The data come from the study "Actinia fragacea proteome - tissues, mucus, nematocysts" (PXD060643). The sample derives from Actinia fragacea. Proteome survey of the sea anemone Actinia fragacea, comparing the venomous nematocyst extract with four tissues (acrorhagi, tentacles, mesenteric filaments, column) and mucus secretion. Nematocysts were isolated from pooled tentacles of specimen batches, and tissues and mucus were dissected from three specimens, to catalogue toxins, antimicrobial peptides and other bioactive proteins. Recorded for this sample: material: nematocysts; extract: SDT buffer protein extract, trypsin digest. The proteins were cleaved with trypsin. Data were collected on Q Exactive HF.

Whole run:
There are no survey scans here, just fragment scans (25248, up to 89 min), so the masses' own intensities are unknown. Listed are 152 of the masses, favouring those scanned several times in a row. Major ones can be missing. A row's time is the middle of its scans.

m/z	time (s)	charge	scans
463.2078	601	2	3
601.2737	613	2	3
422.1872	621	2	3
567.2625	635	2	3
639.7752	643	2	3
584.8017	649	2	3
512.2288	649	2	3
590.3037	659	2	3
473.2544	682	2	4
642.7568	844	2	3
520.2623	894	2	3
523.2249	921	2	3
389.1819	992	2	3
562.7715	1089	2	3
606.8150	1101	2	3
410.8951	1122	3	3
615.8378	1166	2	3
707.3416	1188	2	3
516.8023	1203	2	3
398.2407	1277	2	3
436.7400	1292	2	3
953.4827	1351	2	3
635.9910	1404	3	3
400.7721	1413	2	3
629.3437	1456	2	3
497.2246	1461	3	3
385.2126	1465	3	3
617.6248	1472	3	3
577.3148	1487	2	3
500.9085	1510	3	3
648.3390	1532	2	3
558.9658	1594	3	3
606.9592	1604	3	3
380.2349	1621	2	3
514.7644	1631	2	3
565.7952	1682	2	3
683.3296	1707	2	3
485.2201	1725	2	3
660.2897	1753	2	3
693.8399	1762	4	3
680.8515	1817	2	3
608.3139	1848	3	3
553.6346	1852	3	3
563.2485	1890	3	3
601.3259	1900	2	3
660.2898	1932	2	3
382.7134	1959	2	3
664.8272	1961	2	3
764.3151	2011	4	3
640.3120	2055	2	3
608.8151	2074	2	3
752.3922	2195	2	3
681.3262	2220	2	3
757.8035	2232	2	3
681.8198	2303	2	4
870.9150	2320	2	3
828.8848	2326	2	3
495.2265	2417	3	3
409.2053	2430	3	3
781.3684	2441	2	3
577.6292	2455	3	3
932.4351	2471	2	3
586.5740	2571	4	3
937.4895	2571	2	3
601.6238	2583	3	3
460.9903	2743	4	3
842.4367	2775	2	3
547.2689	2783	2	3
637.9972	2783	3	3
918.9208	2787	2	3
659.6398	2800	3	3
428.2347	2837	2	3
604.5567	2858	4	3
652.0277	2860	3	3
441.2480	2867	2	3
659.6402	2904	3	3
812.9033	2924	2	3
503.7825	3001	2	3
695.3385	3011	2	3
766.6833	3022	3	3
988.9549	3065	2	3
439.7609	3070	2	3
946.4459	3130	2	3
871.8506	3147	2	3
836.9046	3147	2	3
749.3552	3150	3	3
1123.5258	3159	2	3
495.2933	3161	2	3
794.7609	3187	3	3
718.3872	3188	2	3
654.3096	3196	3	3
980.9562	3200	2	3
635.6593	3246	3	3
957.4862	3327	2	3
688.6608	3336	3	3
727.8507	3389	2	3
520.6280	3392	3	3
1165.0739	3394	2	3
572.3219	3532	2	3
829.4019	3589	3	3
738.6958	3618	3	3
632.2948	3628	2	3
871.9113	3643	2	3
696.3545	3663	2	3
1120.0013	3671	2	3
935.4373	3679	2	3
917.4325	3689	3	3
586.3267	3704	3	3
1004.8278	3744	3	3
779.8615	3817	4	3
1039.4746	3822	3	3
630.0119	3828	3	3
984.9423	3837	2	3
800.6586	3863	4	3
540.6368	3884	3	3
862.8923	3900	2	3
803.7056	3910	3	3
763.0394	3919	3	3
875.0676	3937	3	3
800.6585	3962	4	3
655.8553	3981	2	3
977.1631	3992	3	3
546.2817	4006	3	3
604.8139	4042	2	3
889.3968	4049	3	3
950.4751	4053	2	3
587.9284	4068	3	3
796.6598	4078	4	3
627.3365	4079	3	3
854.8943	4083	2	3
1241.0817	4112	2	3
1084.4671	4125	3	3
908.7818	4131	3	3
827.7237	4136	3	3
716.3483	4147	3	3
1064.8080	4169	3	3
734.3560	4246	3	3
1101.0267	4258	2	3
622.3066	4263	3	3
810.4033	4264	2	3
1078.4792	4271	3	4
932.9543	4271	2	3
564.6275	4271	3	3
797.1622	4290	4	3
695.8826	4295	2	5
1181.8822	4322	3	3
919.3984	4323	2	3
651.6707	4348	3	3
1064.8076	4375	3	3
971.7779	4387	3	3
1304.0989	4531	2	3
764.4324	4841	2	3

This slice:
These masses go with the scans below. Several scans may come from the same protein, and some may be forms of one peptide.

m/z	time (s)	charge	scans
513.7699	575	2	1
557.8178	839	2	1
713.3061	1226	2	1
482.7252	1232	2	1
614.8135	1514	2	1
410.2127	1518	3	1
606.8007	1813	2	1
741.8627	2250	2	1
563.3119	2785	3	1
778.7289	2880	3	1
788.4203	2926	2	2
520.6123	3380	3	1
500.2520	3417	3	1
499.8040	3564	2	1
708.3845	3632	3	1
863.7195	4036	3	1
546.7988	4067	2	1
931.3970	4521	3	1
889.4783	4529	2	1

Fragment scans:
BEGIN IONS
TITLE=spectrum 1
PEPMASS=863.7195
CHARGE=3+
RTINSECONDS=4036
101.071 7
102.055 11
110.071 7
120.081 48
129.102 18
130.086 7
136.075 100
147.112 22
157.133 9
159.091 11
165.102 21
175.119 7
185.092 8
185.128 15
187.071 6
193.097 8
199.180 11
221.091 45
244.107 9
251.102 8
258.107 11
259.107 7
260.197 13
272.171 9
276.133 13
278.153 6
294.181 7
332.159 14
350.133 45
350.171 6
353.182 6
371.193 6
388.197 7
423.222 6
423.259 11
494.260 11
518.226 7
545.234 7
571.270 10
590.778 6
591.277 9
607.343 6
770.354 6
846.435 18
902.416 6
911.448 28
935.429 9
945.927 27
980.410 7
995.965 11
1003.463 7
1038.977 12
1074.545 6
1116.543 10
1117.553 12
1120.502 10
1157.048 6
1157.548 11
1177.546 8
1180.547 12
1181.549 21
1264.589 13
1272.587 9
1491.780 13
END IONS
Matched peaks: 136.075 [Imm-Y]; 120.081 [Imm-F]; 350.133 [b3]; 221.091 [b2]; 911.448 [y7]; 945.927 [y15²⁺]; 147.112 [y1]; 129.102 [y1-H2O]; 332.159 [int(YSV-H2O)]; 276.133 [int(FQ)]; 1264.589 [y10]; 260.197 [y2]; 1038.977 [y17²⁺]; 102.055 [Imm-E]; 423.259 [y3]; 1120.502 [y18²⁺]; 193.097 [a2]; 1177.546 [y9]; 251.102 [int(YS)]; 101.071 [Imm-Q]; 130.086 [y1-NH3]; 110.071 [Imm-H]; 350.171 [int(YSV)]; 187.071 [int(GE)]; 770.354 [y12²⁺]
Candidate: YGEYSVYSTFQSHEPEFDYLK, high
Protein: Serine/threonine-protein phosphatase 2A 55 kDa regulatory subunit B (LOC116298667, A0A6P8I6U5, Actinia tenebrosa)

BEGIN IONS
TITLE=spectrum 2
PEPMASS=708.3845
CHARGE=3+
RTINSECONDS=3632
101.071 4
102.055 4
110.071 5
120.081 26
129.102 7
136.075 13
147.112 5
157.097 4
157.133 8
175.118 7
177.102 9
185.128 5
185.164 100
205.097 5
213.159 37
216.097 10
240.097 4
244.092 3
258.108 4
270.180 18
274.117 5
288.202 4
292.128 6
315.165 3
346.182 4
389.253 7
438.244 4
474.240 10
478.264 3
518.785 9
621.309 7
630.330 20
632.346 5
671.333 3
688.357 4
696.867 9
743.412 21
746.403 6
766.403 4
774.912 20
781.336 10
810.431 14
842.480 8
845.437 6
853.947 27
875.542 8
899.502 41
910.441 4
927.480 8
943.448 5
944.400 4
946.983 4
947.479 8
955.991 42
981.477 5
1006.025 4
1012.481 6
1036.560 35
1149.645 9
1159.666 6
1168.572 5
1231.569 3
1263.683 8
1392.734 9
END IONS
Matched peaks: 185.164 [a2]; 955.991 [y19²⁺]; 899.502 [y9]; 213.159 [b2]; 1036.560 [y10]; 853.947 [y17²⁺]; 120.081 [Imm-F]; 743.412 [y7]; 630.330 [y6]; 774.912 [y15²⁺]; 270.180 [b3]; 810.431 [y16²⁺]; 474.240 [y4]; 216.097 [int(SAG)]; 696.867 [y13²⁺]; 177.102 [int(GF-CO)]; 518.785 [y10²⁺]; 1392.734 [y13]; 1149.645 [y11]; 927.480 [y18²⁺]; 947.479 [y19-NH3²⁺]; 1263.683 [y12]; 842.480 [y8]; 175.118 [y1]; 129.102 [int(VG-CO)]; 845.437 [y17-NH3²⁺]; 746.403 [y14²⁺]; 292.128 [int(GFS)]; 110.071 [Imm-H]; 274.117 [int(GFS-H2O)]; 205.097 [int(GF)]; 946.983 [y19-H2O²⁺]; 346.182 [y3]; 102.055 [Imm-E]; 101.071 [Imm-Q]; 157.097 [int(VG)]; 766.403 [y15-NH3²⁺]; 688.357 [y13-NH3²⁺]; 244.092 [int(EN)]; 315.165 [int(SAGV)]
Candidate: LVGFSAGVENLHGVLGVQNGR, high
Protein: procollagen-proline 3-dioxygenase (LOC116308765, A0A6P8J5V7, Actinia tenebrosa)

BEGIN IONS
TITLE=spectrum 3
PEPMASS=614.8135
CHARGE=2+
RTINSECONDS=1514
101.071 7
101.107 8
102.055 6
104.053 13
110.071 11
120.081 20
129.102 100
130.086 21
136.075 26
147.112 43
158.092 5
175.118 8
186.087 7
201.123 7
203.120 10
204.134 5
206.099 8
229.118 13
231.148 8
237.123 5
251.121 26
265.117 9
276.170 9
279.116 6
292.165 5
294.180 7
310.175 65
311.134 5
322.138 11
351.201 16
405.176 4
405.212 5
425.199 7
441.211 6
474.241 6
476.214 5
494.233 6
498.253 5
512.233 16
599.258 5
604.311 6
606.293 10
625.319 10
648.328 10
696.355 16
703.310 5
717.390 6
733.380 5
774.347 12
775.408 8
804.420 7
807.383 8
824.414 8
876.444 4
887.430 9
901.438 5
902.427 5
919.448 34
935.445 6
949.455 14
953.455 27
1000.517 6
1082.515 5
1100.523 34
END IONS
Matched peaks: 129.102 [y1-H2O]; 310.175 [y2]; 147.112 [y1]; 1100.523 [y9]; 919.448 [b8]; 953.455 [y8]; 136.075 [Imm-Y]; 130.086 [y1-NH3]; 120.081 [Imm-F]; 696.355 [y6]; 512.233 [y4]; 625.319 [y5]; 606.293 [p-NH3²⁺]; 276.170 [b2]; 824.414 [y7]; 807.383 [y7-NH3]; 101.107 [a1]; 101.071 [Imm-Q]; 201.123 [int(LS)]; 804.420 [b7]; 425.199 [y3]; 604.311 [b5]; 717.390 [b6]; 102.055 [Imm-E]; 935.445 [y8-H2O]; 1082.515 [b9]; 405.212 [b3]; 292.165 [y2-H2O]; 476.214 [int(FEQA)]; 902.427 [b8-NH3]; 901.438 [b8-H2O]; 405.176 [int(FEQ)]
Candidate: KFEQALSDYK, high
Protein: procollagen-proline 3-dioxygenase (LOC116308765, A0A6P8J5V7, Actinia tenebrosa)

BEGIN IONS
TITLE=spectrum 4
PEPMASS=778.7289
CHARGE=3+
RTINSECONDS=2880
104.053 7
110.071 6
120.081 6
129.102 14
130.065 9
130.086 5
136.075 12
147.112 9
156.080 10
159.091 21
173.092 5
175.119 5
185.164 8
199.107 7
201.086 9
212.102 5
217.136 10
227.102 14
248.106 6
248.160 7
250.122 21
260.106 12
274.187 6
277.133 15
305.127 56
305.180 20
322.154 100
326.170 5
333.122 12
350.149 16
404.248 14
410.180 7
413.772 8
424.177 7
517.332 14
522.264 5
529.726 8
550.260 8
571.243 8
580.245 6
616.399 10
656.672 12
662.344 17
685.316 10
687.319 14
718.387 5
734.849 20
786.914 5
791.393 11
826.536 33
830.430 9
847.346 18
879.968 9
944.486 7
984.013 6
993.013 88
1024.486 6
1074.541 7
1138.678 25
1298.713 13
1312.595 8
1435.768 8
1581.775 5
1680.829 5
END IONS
Matched peaks: 322.154 [a2]; 993.013 [y18²⁺]; 826.536 [y8]; 1138.678 [y11]; 159.091 [Imm-W]; 305.180 [y3]; 662.344 [y18³⁺]; 350.149 [b2]; 517.332 [y5]; 129.102 [y1-H2O]; 687.319 [int(PEVSHH)]; 227.102 [int(PE)]; 404.248 [y4]; 1298.713 [y12]; 136.075 [Imm-Y]; 616.399 [y6]; 147.112 [y1]; 830.430 [y15²⁺]; 879.968 [y16²⁺]; 550.260 [int(PEVSH)]; 1435.768 [y13]; 413.772 [y8²⁺]; 248.160 [y2]; 944.486 [y17²⁺]; 1074.541 [y19²⁺]; 199.107 [int(TP)]; 110.071 [Imm-H]; 984.013 [y18-H2O²⁺]; 326.170 [int(PEV)]; 130.086 [y1-NH3]; 786.914 [y14²⁺]; 718.387 [y13²⁺]; 212.102 [int(PN)]
Candidate: WYPEVSHHC[+57.0215]PNTPIVLVGTK, high
Protein: Ras-related C3 botulinum toxin substrate 1 (LOC116303415, A0A6P8IPL5, Actinia tenebrosa)

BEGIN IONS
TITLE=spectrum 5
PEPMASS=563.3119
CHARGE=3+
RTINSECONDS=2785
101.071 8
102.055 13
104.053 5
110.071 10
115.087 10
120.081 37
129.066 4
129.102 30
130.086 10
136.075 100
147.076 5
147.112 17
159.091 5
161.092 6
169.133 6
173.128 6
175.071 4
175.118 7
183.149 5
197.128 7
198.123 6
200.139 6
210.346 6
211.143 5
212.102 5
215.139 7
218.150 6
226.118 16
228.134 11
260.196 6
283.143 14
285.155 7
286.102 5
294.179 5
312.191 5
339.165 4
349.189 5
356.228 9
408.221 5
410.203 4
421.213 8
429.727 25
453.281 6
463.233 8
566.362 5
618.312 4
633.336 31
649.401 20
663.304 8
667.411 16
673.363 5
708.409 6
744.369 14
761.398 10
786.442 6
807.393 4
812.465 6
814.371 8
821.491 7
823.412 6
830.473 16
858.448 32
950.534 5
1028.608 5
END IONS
Matched peaks: 136.075 [Imm-Y]; 858.448 [y8]; 633.336 [y6]; 129.102 [y1-H2O]; 429.727 [y8²⁺]; 649.401 [b6-H2O]; 147.112 [y1]; 667.411 [b6]; 830.473 [b7]; 226.118 [int(PQ)]; 744.369 [y7-NH3]; 228.134 [int(LN)]; 761.398 [y7]; 130.086 [y1-NH3]; 356.228 [b3]; 421.213 [y8-NH3²⁺]; 101.071 [Imm-Q]; 463.233 [y4]; 197.128 [int(LT-H2O)]; 285.155 [int(GLN)]; 215.139 [int(LT)]; 218.150 [y2]; 812.465 [b7-H2O]; 453.281 [b4]; 200.139 [y2-H2O]; 198.123 [int(PQ-CO)]; 104.053 [Imm-M]; 212.102 [int(NP)]; 294.179 [int(PLT-H2O)]; 183.149 [int(PL-CO)]; 566.362 [b5]; 312.191 [int(PLT)]; 349.189 [y3]; 211.143 [int(PL)]
Candidate: KLNPLTYPQGLNMAK, high
Protein: Ras-related C3 botulinum toxin substrate 1 (LOC116303415, A0A6P8IPL5, Actinia tenebrosa)

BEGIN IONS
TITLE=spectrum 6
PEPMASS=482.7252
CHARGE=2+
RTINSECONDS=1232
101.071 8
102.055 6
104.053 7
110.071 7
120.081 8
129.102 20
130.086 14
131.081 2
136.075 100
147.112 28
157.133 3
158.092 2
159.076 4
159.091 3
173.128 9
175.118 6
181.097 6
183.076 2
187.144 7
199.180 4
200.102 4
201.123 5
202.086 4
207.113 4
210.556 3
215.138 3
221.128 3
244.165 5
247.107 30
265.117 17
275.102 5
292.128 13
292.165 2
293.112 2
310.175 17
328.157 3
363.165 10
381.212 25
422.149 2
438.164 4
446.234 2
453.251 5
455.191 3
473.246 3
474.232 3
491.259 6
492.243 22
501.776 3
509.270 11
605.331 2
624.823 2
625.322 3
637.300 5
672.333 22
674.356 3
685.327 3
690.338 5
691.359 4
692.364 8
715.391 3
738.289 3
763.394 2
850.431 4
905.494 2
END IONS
Matched peaks: 136.075 [Imm-Y]; 147.112 [y1]; 381.212 [y3]; 672.333 [y5]; 492.243 [y4-NH3]; 129.102 [y1-H2O]; 310.175 [y2]; 265.117 [a2]; 130.086 [y1-NH3]; 292.128 [int(YQ)]; 509.270 [y4]; 363.165 [int(YQA)]; 101.071 [Imm-Q]; 102.055 [a1]; 491.259 [y4-H2O]; 275.102 [b2-H2O]; 438.164 [b3-H2O]; 200.102 [int(QA)]; 328.157 [y5-NH3²⁺]; 455.191 [int(YYQ)]; 293.112 [b2]; 292.165 [y2-H2O]
Candidate: EYYQAYK, high
Protein: procollagen-proline 3-dioxygenase (LOC116308765, A0A6P8J5V7, Actinia tenebrosa)

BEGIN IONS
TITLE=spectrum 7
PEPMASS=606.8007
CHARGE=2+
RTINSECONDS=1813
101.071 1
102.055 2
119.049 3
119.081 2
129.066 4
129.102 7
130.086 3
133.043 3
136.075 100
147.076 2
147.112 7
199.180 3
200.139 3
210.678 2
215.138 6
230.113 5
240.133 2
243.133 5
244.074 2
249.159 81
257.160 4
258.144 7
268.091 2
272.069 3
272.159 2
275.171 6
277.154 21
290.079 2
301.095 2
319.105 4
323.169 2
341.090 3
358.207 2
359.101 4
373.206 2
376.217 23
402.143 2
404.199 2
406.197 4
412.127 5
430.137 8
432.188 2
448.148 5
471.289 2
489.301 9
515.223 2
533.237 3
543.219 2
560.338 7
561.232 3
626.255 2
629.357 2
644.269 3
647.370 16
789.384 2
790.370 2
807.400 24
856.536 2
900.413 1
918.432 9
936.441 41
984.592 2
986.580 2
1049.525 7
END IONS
Matched peaks: 136.075 [Imm-Y]; 249.159 [a2]; 936.441 [y8]; 807.400 [y7]; 376.217 [y3]; 277.154 [b2]; 647.370 [y6]; 489.301 [y4]; 918.432 [y8-H2O]; 258.144 [y2-NH3]; 560.338 [y5]; 147.112 [y1]; 129.102 [y1-H2O]; 1049.525 [y9]; 275.171 [y2]; 215.138 [int(LT)]; 243.133 [int(LE)]; 230.113 [int(TQ)]; 448.148 [int(EC[+57.0215]SA)]; 257.160 [y2-H2O]; 406.197 [b3]; 319.105 [int(C[+57.0215]SA)]; 130.086 [y1-NH3]; 133.043 [Imm-C(cam)]; 272.069 [int(EC[+57.0215]-H2O)]; 789.384 [y7-H2O]; 290.079 [int(EC[+57.0215])]; 471.289 [y4-H2O]; 301.095 [int(C[+57.0215]SA-H2O)]; 629.357 [y6-H2O]; 404.199 [y7²⁺]; 432.188 [int(C[+57.0215]SAL)]; 272.159 [y5-NH3²⁺]; 102.055 [Imm-E]; 790.370 [y7-NH3]; 358.207 [y3-H2O]; 373.206 [int(SALT)]; 101.071 [Imm-Q]
Candidate: YLEC[+57.0215]SALTQK, high
Protein: Ras-related C3 botulinum toxin substrate 1 (LOC116303415, A0A6P8IPL5, Actinia tenebrosa)

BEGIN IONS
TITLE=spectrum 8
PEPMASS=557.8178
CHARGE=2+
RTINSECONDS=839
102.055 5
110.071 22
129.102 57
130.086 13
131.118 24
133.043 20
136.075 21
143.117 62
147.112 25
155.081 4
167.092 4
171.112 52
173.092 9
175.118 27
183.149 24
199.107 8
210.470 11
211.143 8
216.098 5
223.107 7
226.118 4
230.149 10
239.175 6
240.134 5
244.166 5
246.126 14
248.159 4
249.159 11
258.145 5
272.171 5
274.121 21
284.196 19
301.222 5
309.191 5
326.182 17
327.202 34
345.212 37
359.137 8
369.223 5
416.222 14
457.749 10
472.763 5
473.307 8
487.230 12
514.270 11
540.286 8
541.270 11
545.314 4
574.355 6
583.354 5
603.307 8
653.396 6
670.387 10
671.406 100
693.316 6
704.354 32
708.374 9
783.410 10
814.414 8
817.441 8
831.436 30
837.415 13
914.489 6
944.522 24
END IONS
Matched peaks: 671.406 [y6]; 143.117 [a2]; 129.102 [y1-H2O]; 171.112 [b2]; 345.212 [y3]; 327.202 [y3-H2O]; 831.436 [y7]; 147.112 [y1]; 944.522 [y8]; 274.121 [int(LC[+57.0215])]; 133.043 [Imm-C(cam)]; 284.196 [b3]; 246.126 [int(LC[+57.0215]-CO)]; 416.222 [y7²⁺]; 130.086 [y1-NH3]; 487.230 [int(C[+57.0215]PTK)]; 230.149 [y2-H2O]; 359.137 [int(C[+57.0215]PT)]; 199.107 [int(PT)]; 473.307 [y4]; 814.414 [y7-NH3]; 653.396 [y6-H2O]; 574.355 [y5]; 472.763 [y8²⁺]; 248.159 [y2]
Candidate: AVLC[+57.0215]PTKPTK, high
Protein: Ras-related C3 botulinum toxin substrate 1 (LOC116303415, A0A6P8IPL5, Actinia tenebrosa)

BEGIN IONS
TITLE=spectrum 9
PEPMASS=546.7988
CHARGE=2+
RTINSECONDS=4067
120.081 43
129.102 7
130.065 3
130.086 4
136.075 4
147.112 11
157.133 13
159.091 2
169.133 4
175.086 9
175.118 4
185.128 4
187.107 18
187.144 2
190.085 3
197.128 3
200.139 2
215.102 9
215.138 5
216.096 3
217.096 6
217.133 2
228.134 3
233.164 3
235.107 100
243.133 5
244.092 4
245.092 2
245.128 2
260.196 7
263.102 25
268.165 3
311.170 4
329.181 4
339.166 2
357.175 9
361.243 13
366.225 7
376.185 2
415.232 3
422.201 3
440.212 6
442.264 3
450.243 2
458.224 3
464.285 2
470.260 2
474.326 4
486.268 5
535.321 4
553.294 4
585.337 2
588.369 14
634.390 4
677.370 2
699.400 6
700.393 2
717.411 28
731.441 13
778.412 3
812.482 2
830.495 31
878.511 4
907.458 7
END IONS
Matched peaks: 235.107 [a2]; 120.081 [Imm-F]; 830.495 [y7]; 717.411 [y6]; 263.102 [b2]; 588.369 [y5]; 361.243 [y3]; 147.112 [y1]; 357.175 [int(LEN)]; 260.196 [y2]; 129.102 [y1-H2O]; 699.400 [y6-H2O]; 215.138 [int(LT)]; 243.133 [int(LE)]; 311.170 [int(NLT-H2O)]; 474.326 [y4]; 329.181 [int(NLT)]; 130.086 [y1-NH3]; 244.092 [int(EN)]; 197.128 [int(LT-H2O)]; 458.224 [int(ENLT)]; 228.134 [int(NL)]; 216.096 [int(EN-CO)]; 442.264 [int(NLTL)]; 245.092 [b2-H2O]; 200.139 [int(NL-CO)]; 812.482 [y7-H2O]; 187.144 [int(LT-CO)]; 376.185 [b3]; 339.166 [int(LEN-H2O)]; 470.260 [int(LENL)]
Candidate: DFLENLTLK, high
Protein: procollagen-proline 3-dioxygenase (LOC116308765, A0A6P8J5V7, Actinia tenebrosa)

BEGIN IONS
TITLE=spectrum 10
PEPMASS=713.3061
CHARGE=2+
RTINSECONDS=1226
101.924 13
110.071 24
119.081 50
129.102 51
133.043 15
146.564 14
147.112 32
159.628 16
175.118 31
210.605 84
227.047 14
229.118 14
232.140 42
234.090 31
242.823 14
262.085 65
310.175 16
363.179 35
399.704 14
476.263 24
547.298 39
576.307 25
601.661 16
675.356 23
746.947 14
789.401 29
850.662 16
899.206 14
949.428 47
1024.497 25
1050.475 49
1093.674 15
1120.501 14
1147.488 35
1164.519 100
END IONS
Matched peaks: 1164.519 [y10]; 262.085 [b2]; 1050.475 [y9]; 949.428 [y8]; 232.140 [y2]; 547.298 [y5]; 363.179 [y3]; 1147.488 [y10-NH3]; 175.118 [y1]; 234.090 [a2]; 789.401 [y7]; 476.263 [y4]; 675.356 [y6]; 133.043 [Imm-C(cam)]
Candidate: TC[+57.0215]NTC[+57.0215]NQALMGR, high
Protein: Uncharacterized protein LOC116296135 isoform X1 (LOC116296135, A0A6P8HX29, Actinia tenebrosa)

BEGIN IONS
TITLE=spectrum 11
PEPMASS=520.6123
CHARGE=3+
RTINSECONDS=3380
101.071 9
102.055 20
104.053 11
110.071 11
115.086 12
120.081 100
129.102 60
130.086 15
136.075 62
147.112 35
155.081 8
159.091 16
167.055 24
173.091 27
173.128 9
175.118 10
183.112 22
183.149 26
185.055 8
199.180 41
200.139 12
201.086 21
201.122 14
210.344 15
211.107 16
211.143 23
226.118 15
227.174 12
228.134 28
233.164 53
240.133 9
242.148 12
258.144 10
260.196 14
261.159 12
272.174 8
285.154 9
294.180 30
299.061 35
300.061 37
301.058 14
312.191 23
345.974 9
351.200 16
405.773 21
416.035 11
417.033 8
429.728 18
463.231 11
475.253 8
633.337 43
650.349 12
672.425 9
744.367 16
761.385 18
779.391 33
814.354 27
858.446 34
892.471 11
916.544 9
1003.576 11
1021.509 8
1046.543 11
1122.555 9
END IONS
Relative to scan 5, this peptide measures about 128.10 Da lighter. Shared peaks include that scan's y1, y4, y6, y8 and y8²⁺. Moved by the same mass: that scan's b3 to 228.134 (b2 here).
Matched peaks: 136.075 [Imm-Y]; 129.102 [y1-H2O]; 633.337 [y6]; 147.112 [y1]; 858.446 [y8]; 294.180 [int(PLT-H2O)]; 228.134 [b2]; 312.191 [int(PLT)]; 429.728 [y8²⁺]; 744.367 [y7-NH3]; 211.107 [b2-NH3]; 130.086 [y1-NH3]; 201.122 [y2-NH3]; 200.139 [a2]; 104.053 [Imm-M]; 463.231 [y4]; 101.071 [Imm-Q]; 1122.555 [y10]; 285.154 [int(GLN)]; 475.253 [int(PLTY)]; 1021.509 [y9]
Candidate: LNPLTYPQGLNMAK, high
Protein: Ras-related C3 botulinum toxin substrate 1 (LOC116303415, A0A6P8IPL5, Actinia tenebrosa)

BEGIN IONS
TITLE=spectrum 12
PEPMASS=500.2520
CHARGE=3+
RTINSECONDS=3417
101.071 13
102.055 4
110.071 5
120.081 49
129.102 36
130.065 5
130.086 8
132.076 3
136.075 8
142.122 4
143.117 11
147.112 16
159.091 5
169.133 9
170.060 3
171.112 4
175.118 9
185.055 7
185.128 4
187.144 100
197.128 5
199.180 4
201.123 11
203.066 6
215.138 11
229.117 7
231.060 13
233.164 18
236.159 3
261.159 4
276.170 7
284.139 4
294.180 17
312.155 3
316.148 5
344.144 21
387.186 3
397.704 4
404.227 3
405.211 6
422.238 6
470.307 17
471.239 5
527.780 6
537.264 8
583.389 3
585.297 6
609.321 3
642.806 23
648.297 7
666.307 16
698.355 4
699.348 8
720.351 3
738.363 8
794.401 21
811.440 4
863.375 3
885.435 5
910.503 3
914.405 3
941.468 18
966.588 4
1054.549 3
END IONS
Matched peaks: 187.144 [a2]; 120.081 [Imm-F]; 129.102 [y1-H2O]; 642.806 [y10²⁺]; 794.401 [y6]; 344.144 [int(LDD)]; 233.164 [int(LF-CO)]; 941.468 [y7]; 294.180 [y2]; 666.307 [y5]; 147.112 [y1]; 101.071 [Imm-Q]; 231.060 [int(DD)]; 201.123 [int(LD-CO)]; 215.138 [b2]; 130.086 [y1-NH3]; 699.348 [y11²⁺]; 537.264 [y4]; 648.297 [y5-H2O]; 276.170 [y2-H2O]; 229.117 [int(LD)]; 585.297 [y9²⁺]; 203.066 [int(DD-CO)]; 527.780 [y8²⁺]; 405.211 [y3-NH3]; 422.238 [y3]; 197.128 [b2-H2O]; 471.239 [y7²⁺]; 261.159 [int(LF)]; 102.055 [Imm-E]; 397.704 [y6²⁺]; 404.227 [y3-H2O]; 1054.549 [y8]; 312.155 [b3-H2O]
Candidate: TLDDLFKEDQFK, high
Protein: procollagen-proline 3-dioxygenase (LOC116308765, A0A6P8J5V7, Actinia tenebrosa)

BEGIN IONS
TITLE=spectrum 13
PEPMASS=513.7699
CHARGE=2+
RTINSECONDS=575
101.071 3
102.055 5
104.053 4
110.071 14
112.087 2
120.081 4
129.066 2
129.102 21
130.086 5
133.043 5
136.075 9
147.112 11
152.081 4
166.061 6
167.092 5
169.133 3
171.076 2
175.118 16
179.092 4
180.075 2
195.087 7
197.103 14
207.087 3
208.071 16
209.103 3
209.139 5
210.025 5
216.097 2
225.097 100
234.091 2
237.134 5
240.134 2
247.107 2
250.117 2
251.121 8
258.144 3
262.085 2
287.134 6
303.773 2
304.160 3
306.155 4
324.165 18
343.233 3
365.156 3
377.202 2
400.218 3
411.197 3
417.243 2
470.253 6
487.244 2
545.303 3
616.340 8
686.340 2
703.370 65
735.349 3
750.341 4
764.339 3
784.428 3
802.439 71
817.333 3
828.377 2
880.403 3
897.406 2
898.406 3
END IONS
Matched peaks: 225.097 [b2]; 802.439 [y7]; 703.370 [y6]; 324.165 [b3]; 175.118 [y1]; 197.103 [a2]; 110.071 [Imm-H]; 616.340 [y5]; 287.134 [y2-NH3]; 470.253 [y8²⁺]; 209.139 [int(HV-CO)]; 237.134 [int(HV)]; 102.055 [Imm-E]; 306.155 [b3-H2O]; 784.428 [y7-H2O]; 207.087 [b2-H2O]; 258.144 [int(VSA)]; 545.303 [y4]; 400.218 [y3-NH3]; 304.160 [y2]; 411.197 [b4]; 101.071 [Imm-Q]; 112.087 [Imm-R-NH3]; 417.243 [y3]; 686.340 [y6-NH3]; 240.134 [int(VSA-H2O)]
Candidate: SHVSAQIER, high
Protein: procollagen-proline 3-dioxygenase (LOC116308765, A0A6P8J5V7, Actinia tenebrosa)

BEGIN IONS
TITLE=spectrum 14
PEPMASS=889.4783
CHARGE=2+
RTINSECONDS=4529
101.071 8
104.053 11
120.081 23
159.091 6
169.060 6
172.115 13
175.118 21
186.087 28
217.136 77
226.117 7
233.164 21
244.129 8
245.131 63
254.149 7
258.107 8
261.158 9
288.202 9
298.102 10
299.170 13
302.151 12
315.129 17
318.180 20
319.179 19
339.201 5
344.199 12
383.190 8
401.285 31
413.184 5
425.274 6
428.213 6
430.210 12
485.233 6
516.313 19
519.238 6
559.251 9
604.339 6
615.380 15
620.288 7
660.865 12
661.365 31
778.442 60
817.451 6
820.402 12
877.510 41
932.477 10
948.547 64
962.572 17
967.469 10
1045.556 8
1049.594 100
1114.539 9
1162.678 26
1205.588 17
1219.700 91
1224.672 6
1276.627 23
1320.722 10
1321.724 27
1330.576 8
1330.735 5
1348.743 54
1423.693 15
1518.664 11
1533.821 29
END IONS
Matched peaks: 1049.594 [y9]; 1219.700 [y11]; 217.136 [a2]; 948.547 [y8]; 245.131 [b2]; 778.442 [y6]; 1348.743 [y12]; 877.510 [y7]; 401.285 [y3]; 1533.821 [y14]; 186.087 [int(GQ)]; 1162.678 [y10]; 175.118 [y1]; 516.313 [y4]; 315.129 [int(GQE)]; 615.380 [y5]; 299.170 [int(LGQ)]; 430.210 [b4]; 302.151 [b3]; 104.053 [Imm-M]; 559.251 [b5]; 288.202 [y2]; 101.071 [Imm-Q]; 258.107 [int(QE)]; 428.213 [int(LGQE)]; 413.184 [b4-NH3]; 1330.735 [y12-H2O]
Candidate: MLGQEGLTAVYVDILR, high
Protein: procollagen-proline 3-dioxygenase (LOC116308765, A0A6P8J5V7, Actinia tenebrosa)

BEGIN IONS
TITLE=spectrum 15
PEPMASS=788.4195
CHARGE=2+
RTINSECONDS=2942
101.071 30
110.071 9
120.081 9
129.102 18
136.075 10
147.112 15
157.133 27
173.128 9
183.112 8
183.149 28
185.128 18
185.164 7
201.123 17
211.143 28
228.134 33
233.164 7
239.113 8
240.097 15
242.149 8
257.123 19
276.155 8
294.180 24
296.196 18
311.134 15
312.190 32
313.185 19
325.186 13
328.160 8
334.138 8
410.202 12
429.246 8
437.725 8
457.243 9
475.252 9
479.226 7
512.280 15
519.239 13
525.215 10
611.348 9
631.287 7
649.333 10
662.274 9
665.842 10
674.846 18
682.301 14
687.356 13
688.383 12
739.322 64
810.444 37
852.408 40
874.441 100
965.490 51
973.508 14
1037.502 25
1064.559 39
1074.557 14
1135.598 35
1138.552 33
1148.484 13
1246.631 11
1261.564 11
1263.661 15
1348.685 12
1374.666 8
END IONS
Compared with scan 11, the neutral mass is about 16.01 Da heavier. Shared peaks include scan 11's b2 and y1. Moved by the same mass, divided by the ion's charge: that scan's y6 to 649.333, y8 to 874.441, y8²⁺ to 437.725, y9 to 1037.502, y10 to 1138.552.
Matched peaks: 874.441 [y8]; 810.444 [y8-CH4SO]; 228.134 [b2]; 1138.552 [y10]; 312.190 [int(PLT)]; 101.071 [Imm-Q]; 1037.502 [y9]; 294.180 [int(PLT-H2O)]; 129.102 [y1-H2O]; 674.846 [y12²⁺]; 201.123 [y2-NH3]; 147.112 [y1]; 973.508 [y9-CH4SO]; 1074.557 [y10-CH4SO]; 325.186 [b3]; 1348.685 [y12]; 136.075 [Imm-Y]; 665.842 [y12-H2O²⁺]; 649.333 [y6]; 475.252 [int(PLTY)]; 437.725 [y8²⁺]; 479.226 [y4]
Candidate: LNPLTYPQGLNM[+15.9949]AK, fairly high
Protein: Ras-related C3 botulinum toxin substrate 1 (LOC116303415, A0A6P8IPL5, Actinia tenebrosa)

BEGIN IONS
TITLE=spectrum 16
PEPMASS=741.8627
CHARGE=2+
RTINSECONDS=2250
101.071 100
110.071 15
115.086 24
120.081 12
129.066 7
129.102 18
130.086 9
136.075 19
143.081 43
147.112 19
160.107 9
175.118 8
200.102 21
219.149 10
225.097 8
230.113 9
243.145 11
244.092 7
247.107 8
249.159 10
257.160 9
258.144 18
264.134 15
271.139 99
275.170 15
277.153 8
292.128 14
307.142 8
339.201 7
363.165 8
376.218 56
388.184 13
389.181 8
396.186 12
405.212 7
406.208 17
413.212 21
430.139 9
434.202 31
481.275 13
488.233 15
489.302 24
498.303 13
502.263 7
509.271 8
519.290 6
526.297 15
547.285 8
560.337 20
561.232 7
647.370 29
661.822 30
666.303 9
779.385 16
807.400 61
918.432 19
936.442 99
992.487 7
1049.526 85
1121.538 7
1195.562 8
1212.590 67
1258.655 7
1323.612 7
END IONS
Against scan 7, the neutral mass is about 270.12 Da heavier. Shared peaks include that scan's y2, y3, y4, y5, y6, y7, y8 and y9. Shifted by that mass: that scan's b2 to 547.285 (b5 here).
Matched peaks: 101.071 [Imm-Q]; 936.442 [y8]; 271.139 [b3]; 1049.526 [y9]; 1212.590 [y10]; 807.400 [y7]; 376.218 [y3]; 143.081 [b2]; 434.202 [b4]; 661.822 [y11-H2O²⁺]; 647.370 [y6]; 489.302 [y4]; 115.086 [a2]; 200.102 [int(AQ)]; 560.337 [y5]; 147.112 [y1]; 918.432 [y8-H2O]; 136.075 [Imm-Y]; 258.144 [y2-NH3]; 129.102 [y1-H2O]; 406.208 [a4]; 275.170 [y2]; 264.134 [int(QY-CO)]; 292.128 [int(QY)]; 243.145 [a3]; 249.159 [int(YL-CO)]; 230.113 [int(TQ)]; 257.160 [y2-H2O]; 130.086 [y1-NH3]; 277.153 [int(YL)]; 547.285 [b5]; 363.165 [int(AQY)]; 1195.562 [y10-NH3]; 1323.612 [y11-NH3]; 405.212 [int(QYL)]; 519.290 [a5]
Candidate: AAQYLEC[+57.0215]SALTQK, fairly high
Protein: a variant or close relative of Ras-related C3 botulinum toxin substrate 1 (LOC116303415, A0A6P8IPL5, Actinia tenebrosa)

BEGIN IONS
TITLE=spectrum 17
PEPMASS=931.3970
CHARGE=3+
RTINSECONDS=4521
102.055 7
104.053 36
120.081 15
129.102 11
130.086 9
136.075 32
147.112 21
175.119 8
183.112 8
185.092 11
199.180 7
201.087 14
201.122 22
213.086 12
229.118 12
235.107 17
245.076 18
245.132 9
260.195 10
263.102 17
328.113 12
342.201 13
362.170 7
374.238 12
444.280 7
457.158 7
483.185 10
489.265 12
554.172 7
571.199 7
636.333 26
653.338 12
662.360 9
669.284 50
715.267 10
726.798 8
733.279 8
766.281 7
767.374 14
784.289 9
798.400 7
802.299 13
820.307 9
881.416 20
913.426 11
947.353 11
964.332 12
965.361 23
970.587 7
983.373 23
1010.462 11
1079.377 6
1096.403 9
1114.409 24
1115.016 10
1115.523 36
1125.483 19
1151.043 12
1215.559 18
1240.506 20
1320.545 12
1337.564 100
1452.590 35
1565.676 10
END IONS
Matched peaks: 1337.564 [y11]; 669.284 [y11²⁺]; 104.053 [Imm-M]; 1452.590 [y12]; 136.075 [Imm-Y]; 636.333 [y5]; 1114.409 [b10]; 965.361 [b9-H2O]; 983.373 [b9]; 201.122 [int(LD-CO)]; 147.112 [y1]; 881.416 [y7]; 1240.506 [y10]; 1125.483 [y9]; 245.076 [int(DE)]; 235.107 [int(FD-CO)]; 263.102 [int(FD)]; 120.081 [Imm-F]; 767.374 [y6]; 201.087 [b2]; 802.299 [b8-H2O]; 342.201 [int(LLD)]; 489.265 [y4]; 328.113 [int(DPD)]; 1320.545 [y11-NH3]; 213.086 [int(DP)]; 374.238 [y3]; 229.118 [int(LD)]; 1010.462 [y8]; 129.102 [y1-H2O]; 185.092 [int(DP-CO)]; 1565.676 [y13]; 260.195 [y2]; 715.267 [b7-H2O]; 820.307 [b8]; 1096.403 [b10-H2O]; 130.086 [y1-NH3]; 245.132 [int(ML)]; 726.798 [y12²⁺]; 733.279 [b7]; 102.055 [a1]; 571.199 [int(PDDEN)]; 457.158 [int(PDDE)]
Candidate: EAAEC[+57.0215]ATSYMLLDPDDENMFDNLK, high
Protein: procollagen-proline 3-dioxygenase (LOC116308765, A0A6P8J5V7, Actinia tenebrosa)

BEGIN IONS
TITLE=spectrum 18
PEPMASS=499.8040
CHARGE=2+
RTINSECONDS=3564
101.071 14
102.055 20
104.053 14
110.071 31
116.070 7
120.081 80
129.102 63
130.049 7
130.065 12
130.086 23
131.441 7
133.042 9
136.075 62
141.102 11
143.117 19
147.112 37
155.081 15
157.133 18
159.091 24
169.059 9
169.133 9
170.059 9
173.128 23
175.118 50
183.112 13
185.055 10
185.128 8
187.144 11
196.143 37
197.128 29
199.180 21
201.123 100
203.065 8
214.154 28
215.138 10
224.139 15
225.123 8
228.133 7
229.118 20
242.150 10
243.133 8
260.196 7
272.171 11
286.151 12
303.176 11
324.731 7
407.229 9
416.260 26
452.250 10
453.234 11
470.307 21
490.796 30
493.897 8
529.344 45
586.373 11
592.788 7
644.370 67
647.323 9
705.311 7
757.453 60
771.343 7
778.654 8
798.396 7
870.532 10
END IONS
Matched peaks: 644.370 [y5]; 757.453 [y6]; 175.118 [y1]; 529.344 [y4]; 490.796 [p-H2O²⁺]; 214.154 [a2]; 416.260 [y3]; 224.139 [b2-H2O]; 101.071 [a1]; 286.151 [y2-NH3]; 303.176 [y2]; 453.234 [b4-NH3]; 242.150 [b2]; 452.250 [b4-H2O]; 870.532 [y7]; 225.123 [b2-NH3]
Candidate: QLLDLLQR, high
Protein: Enoyl-CoA delta isomerase 1, mitochondrial (LOC116291474, A0A6P8HPC1, Actinia tenebrosa)

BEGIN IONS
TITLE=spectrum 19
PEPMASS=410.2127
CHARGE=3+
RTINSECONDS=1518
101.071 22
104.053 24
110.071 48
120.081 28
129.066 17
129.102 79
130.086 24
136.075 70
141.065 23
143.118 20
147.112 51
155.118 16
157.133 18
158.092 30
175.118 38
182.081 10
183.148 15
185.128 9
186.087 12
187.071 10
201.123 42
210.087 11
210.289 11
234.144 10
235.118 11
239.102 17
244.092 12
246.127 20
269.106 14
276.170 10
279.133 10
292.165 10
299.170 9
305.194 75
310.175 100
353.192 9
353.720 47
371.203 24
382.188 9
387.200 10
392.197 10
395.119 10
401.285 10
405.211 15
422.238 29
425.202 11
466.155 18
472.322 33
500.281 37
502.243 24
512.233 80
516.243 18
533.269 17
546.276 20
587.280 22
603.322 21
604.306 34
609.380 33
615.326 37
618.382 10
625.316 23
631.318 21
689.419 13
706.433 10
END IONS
The same neutral mass as scan 3, at another charge and at about the same time. Shared peaks include that scan's b2, b3, b5, y1, y2, y3, y4 and y5.
Matched peaks: 310.175 [y2]; 512.233 [y4]; 129.102 [y1-H2O]; 136.075 [Imm-Y]; 147.112 [y1]; 604.306 [b5]; 120.081 [Imm-F]; 130.086 [y1-NH3]; 625.316 [y5]; 101.071 [Imm-Q]; 587.280 [b5-NH3]; 516.243 [b4-NH3]; 533.269 [b4]; 405.211 [b3]; 425.202 [y3]; 276.170 [b2]; 292.165 [y2-H2O]; 387.200 [b3-H2O]
Candidate: KFEQALSDYK, high
Protein: procollagen-proline 3-dioxygenase (LOC116308765, A0A6P8J5V7, Actinia tenebrosa)

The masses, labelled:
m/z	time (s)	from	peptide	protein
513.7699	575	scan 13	SHVSAQIER	procollagen-proline 3-dioxygenase (A0A6P8J5V7)
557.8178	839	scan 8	AVLC[+57.0215]PTKPTK	Ras-related C3 botulinum toxin substrate 1 (A0A6P8IPL5)
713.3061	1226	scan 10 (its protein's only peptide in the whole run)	TC[+57.0215]NTC[+57.0215]NQALMGR	Uncharacterized protein LOC116296135 isoform X1 (A0A6P8HX29) (rests on one peptide)
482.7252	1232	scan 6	EYYQAYK	procollagen-proline 3-dioxygenase (A0A6P8J5V7)
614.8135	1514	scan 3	KFEQALSDYK	procollagen-proline 3-dioxygenase (A0A6P8J5V7)
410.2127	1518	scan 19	KFEQALSDYK	procollagen-proline 3-dioxygenase (A0A6P8J5V7)
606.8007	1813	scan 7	YLEC[+57.0215]SALTQK	Ras-related C3 botulinum toxin substrate 1 (A0A6P8IPL5)
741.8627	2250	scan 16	AAQYLEC[+57.0215]SALTQK	a variant or close relative of Ras-related C3 botulinum toxin substrate 1 (A0A6P8IPL5)
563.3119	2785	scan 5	KLNPLTYPQGLNMAK	Ras-related C3 botulinum toxin substrate 1 (A0A6P8IPL5)
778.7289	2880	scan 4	WYPEVSHHC[+57.0215]PNTPIVLVGTK	Ras-related C3 botulinum toxin substrate 1 (A0A6P8IPL5)
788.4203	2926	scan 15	LNPLTYPQGLNM[+15.9949]AK	Ras-related C3 botulinum toxin substrate 1 (A0A6P8IPL5)
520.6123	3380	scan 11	LNPLTYPQGLNMAK	Ras-related C3 botulinum toxin substrate 1 (A0A6P8IPL5)
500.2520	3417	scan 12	TLDDLFKEDQFK	procollagen-proline 3-dioxygenase (A0A6P8J5V7)
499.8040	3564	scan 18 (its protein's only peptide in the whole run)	QLLDLLQR	Enoyl-CoA delta isomerase 1, mitochondrial (A0A6P8HPC1) (rests on one peptide)
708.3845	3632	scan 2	LVGFSAGVENLHGVLGVQNGR	procollagen-proline 3-dioxygenase (A0A6P8J5V7)
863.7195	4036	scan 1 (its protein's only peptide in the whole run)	YGEYSVYSTFQSHEPEFDYLK	Serine/threonine-protein phosphatase 2A 55 kDa regulatory subunit B (A0A6P8I6U5) (rests on one peptide)
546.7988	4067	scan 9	DFLENLTLK	procollagen-proline 3-dioxygenase (A0A6P8J5V7)
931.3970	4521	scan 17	EAAEC[+57.0215]ATSYMLLDPDDENMFDNLK	procollagen-proline 3-dioxygenase (A0A6P8J5V7)
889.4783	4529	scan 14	MLGQEGLTAVYVDILR	procollagen-proline 3-dioxygenase (A0A6P8J5V7)

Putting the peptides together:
- Scans 2, 3, 6, 9, 12, 13, 14, 17 and 19: 8 peptides of procollagen-proline 3-dioxygenase (LOC116308765, A0A6P8J5V7, Actinia tenebrosa). These scans cover residues 22-30, 57-66, 126-134, 230-236, 251-266, 306-329, 427-438 and 646-666 of its 716 residues.
- Scans 4, 5, 7, 8, 11, 15 and 16: 6 peptides of Ras-related C3 botulinum toxin substrate 1 (LOC116303415, A0A6P8IPL5, Actinia tenebrosa) or of its close relatives.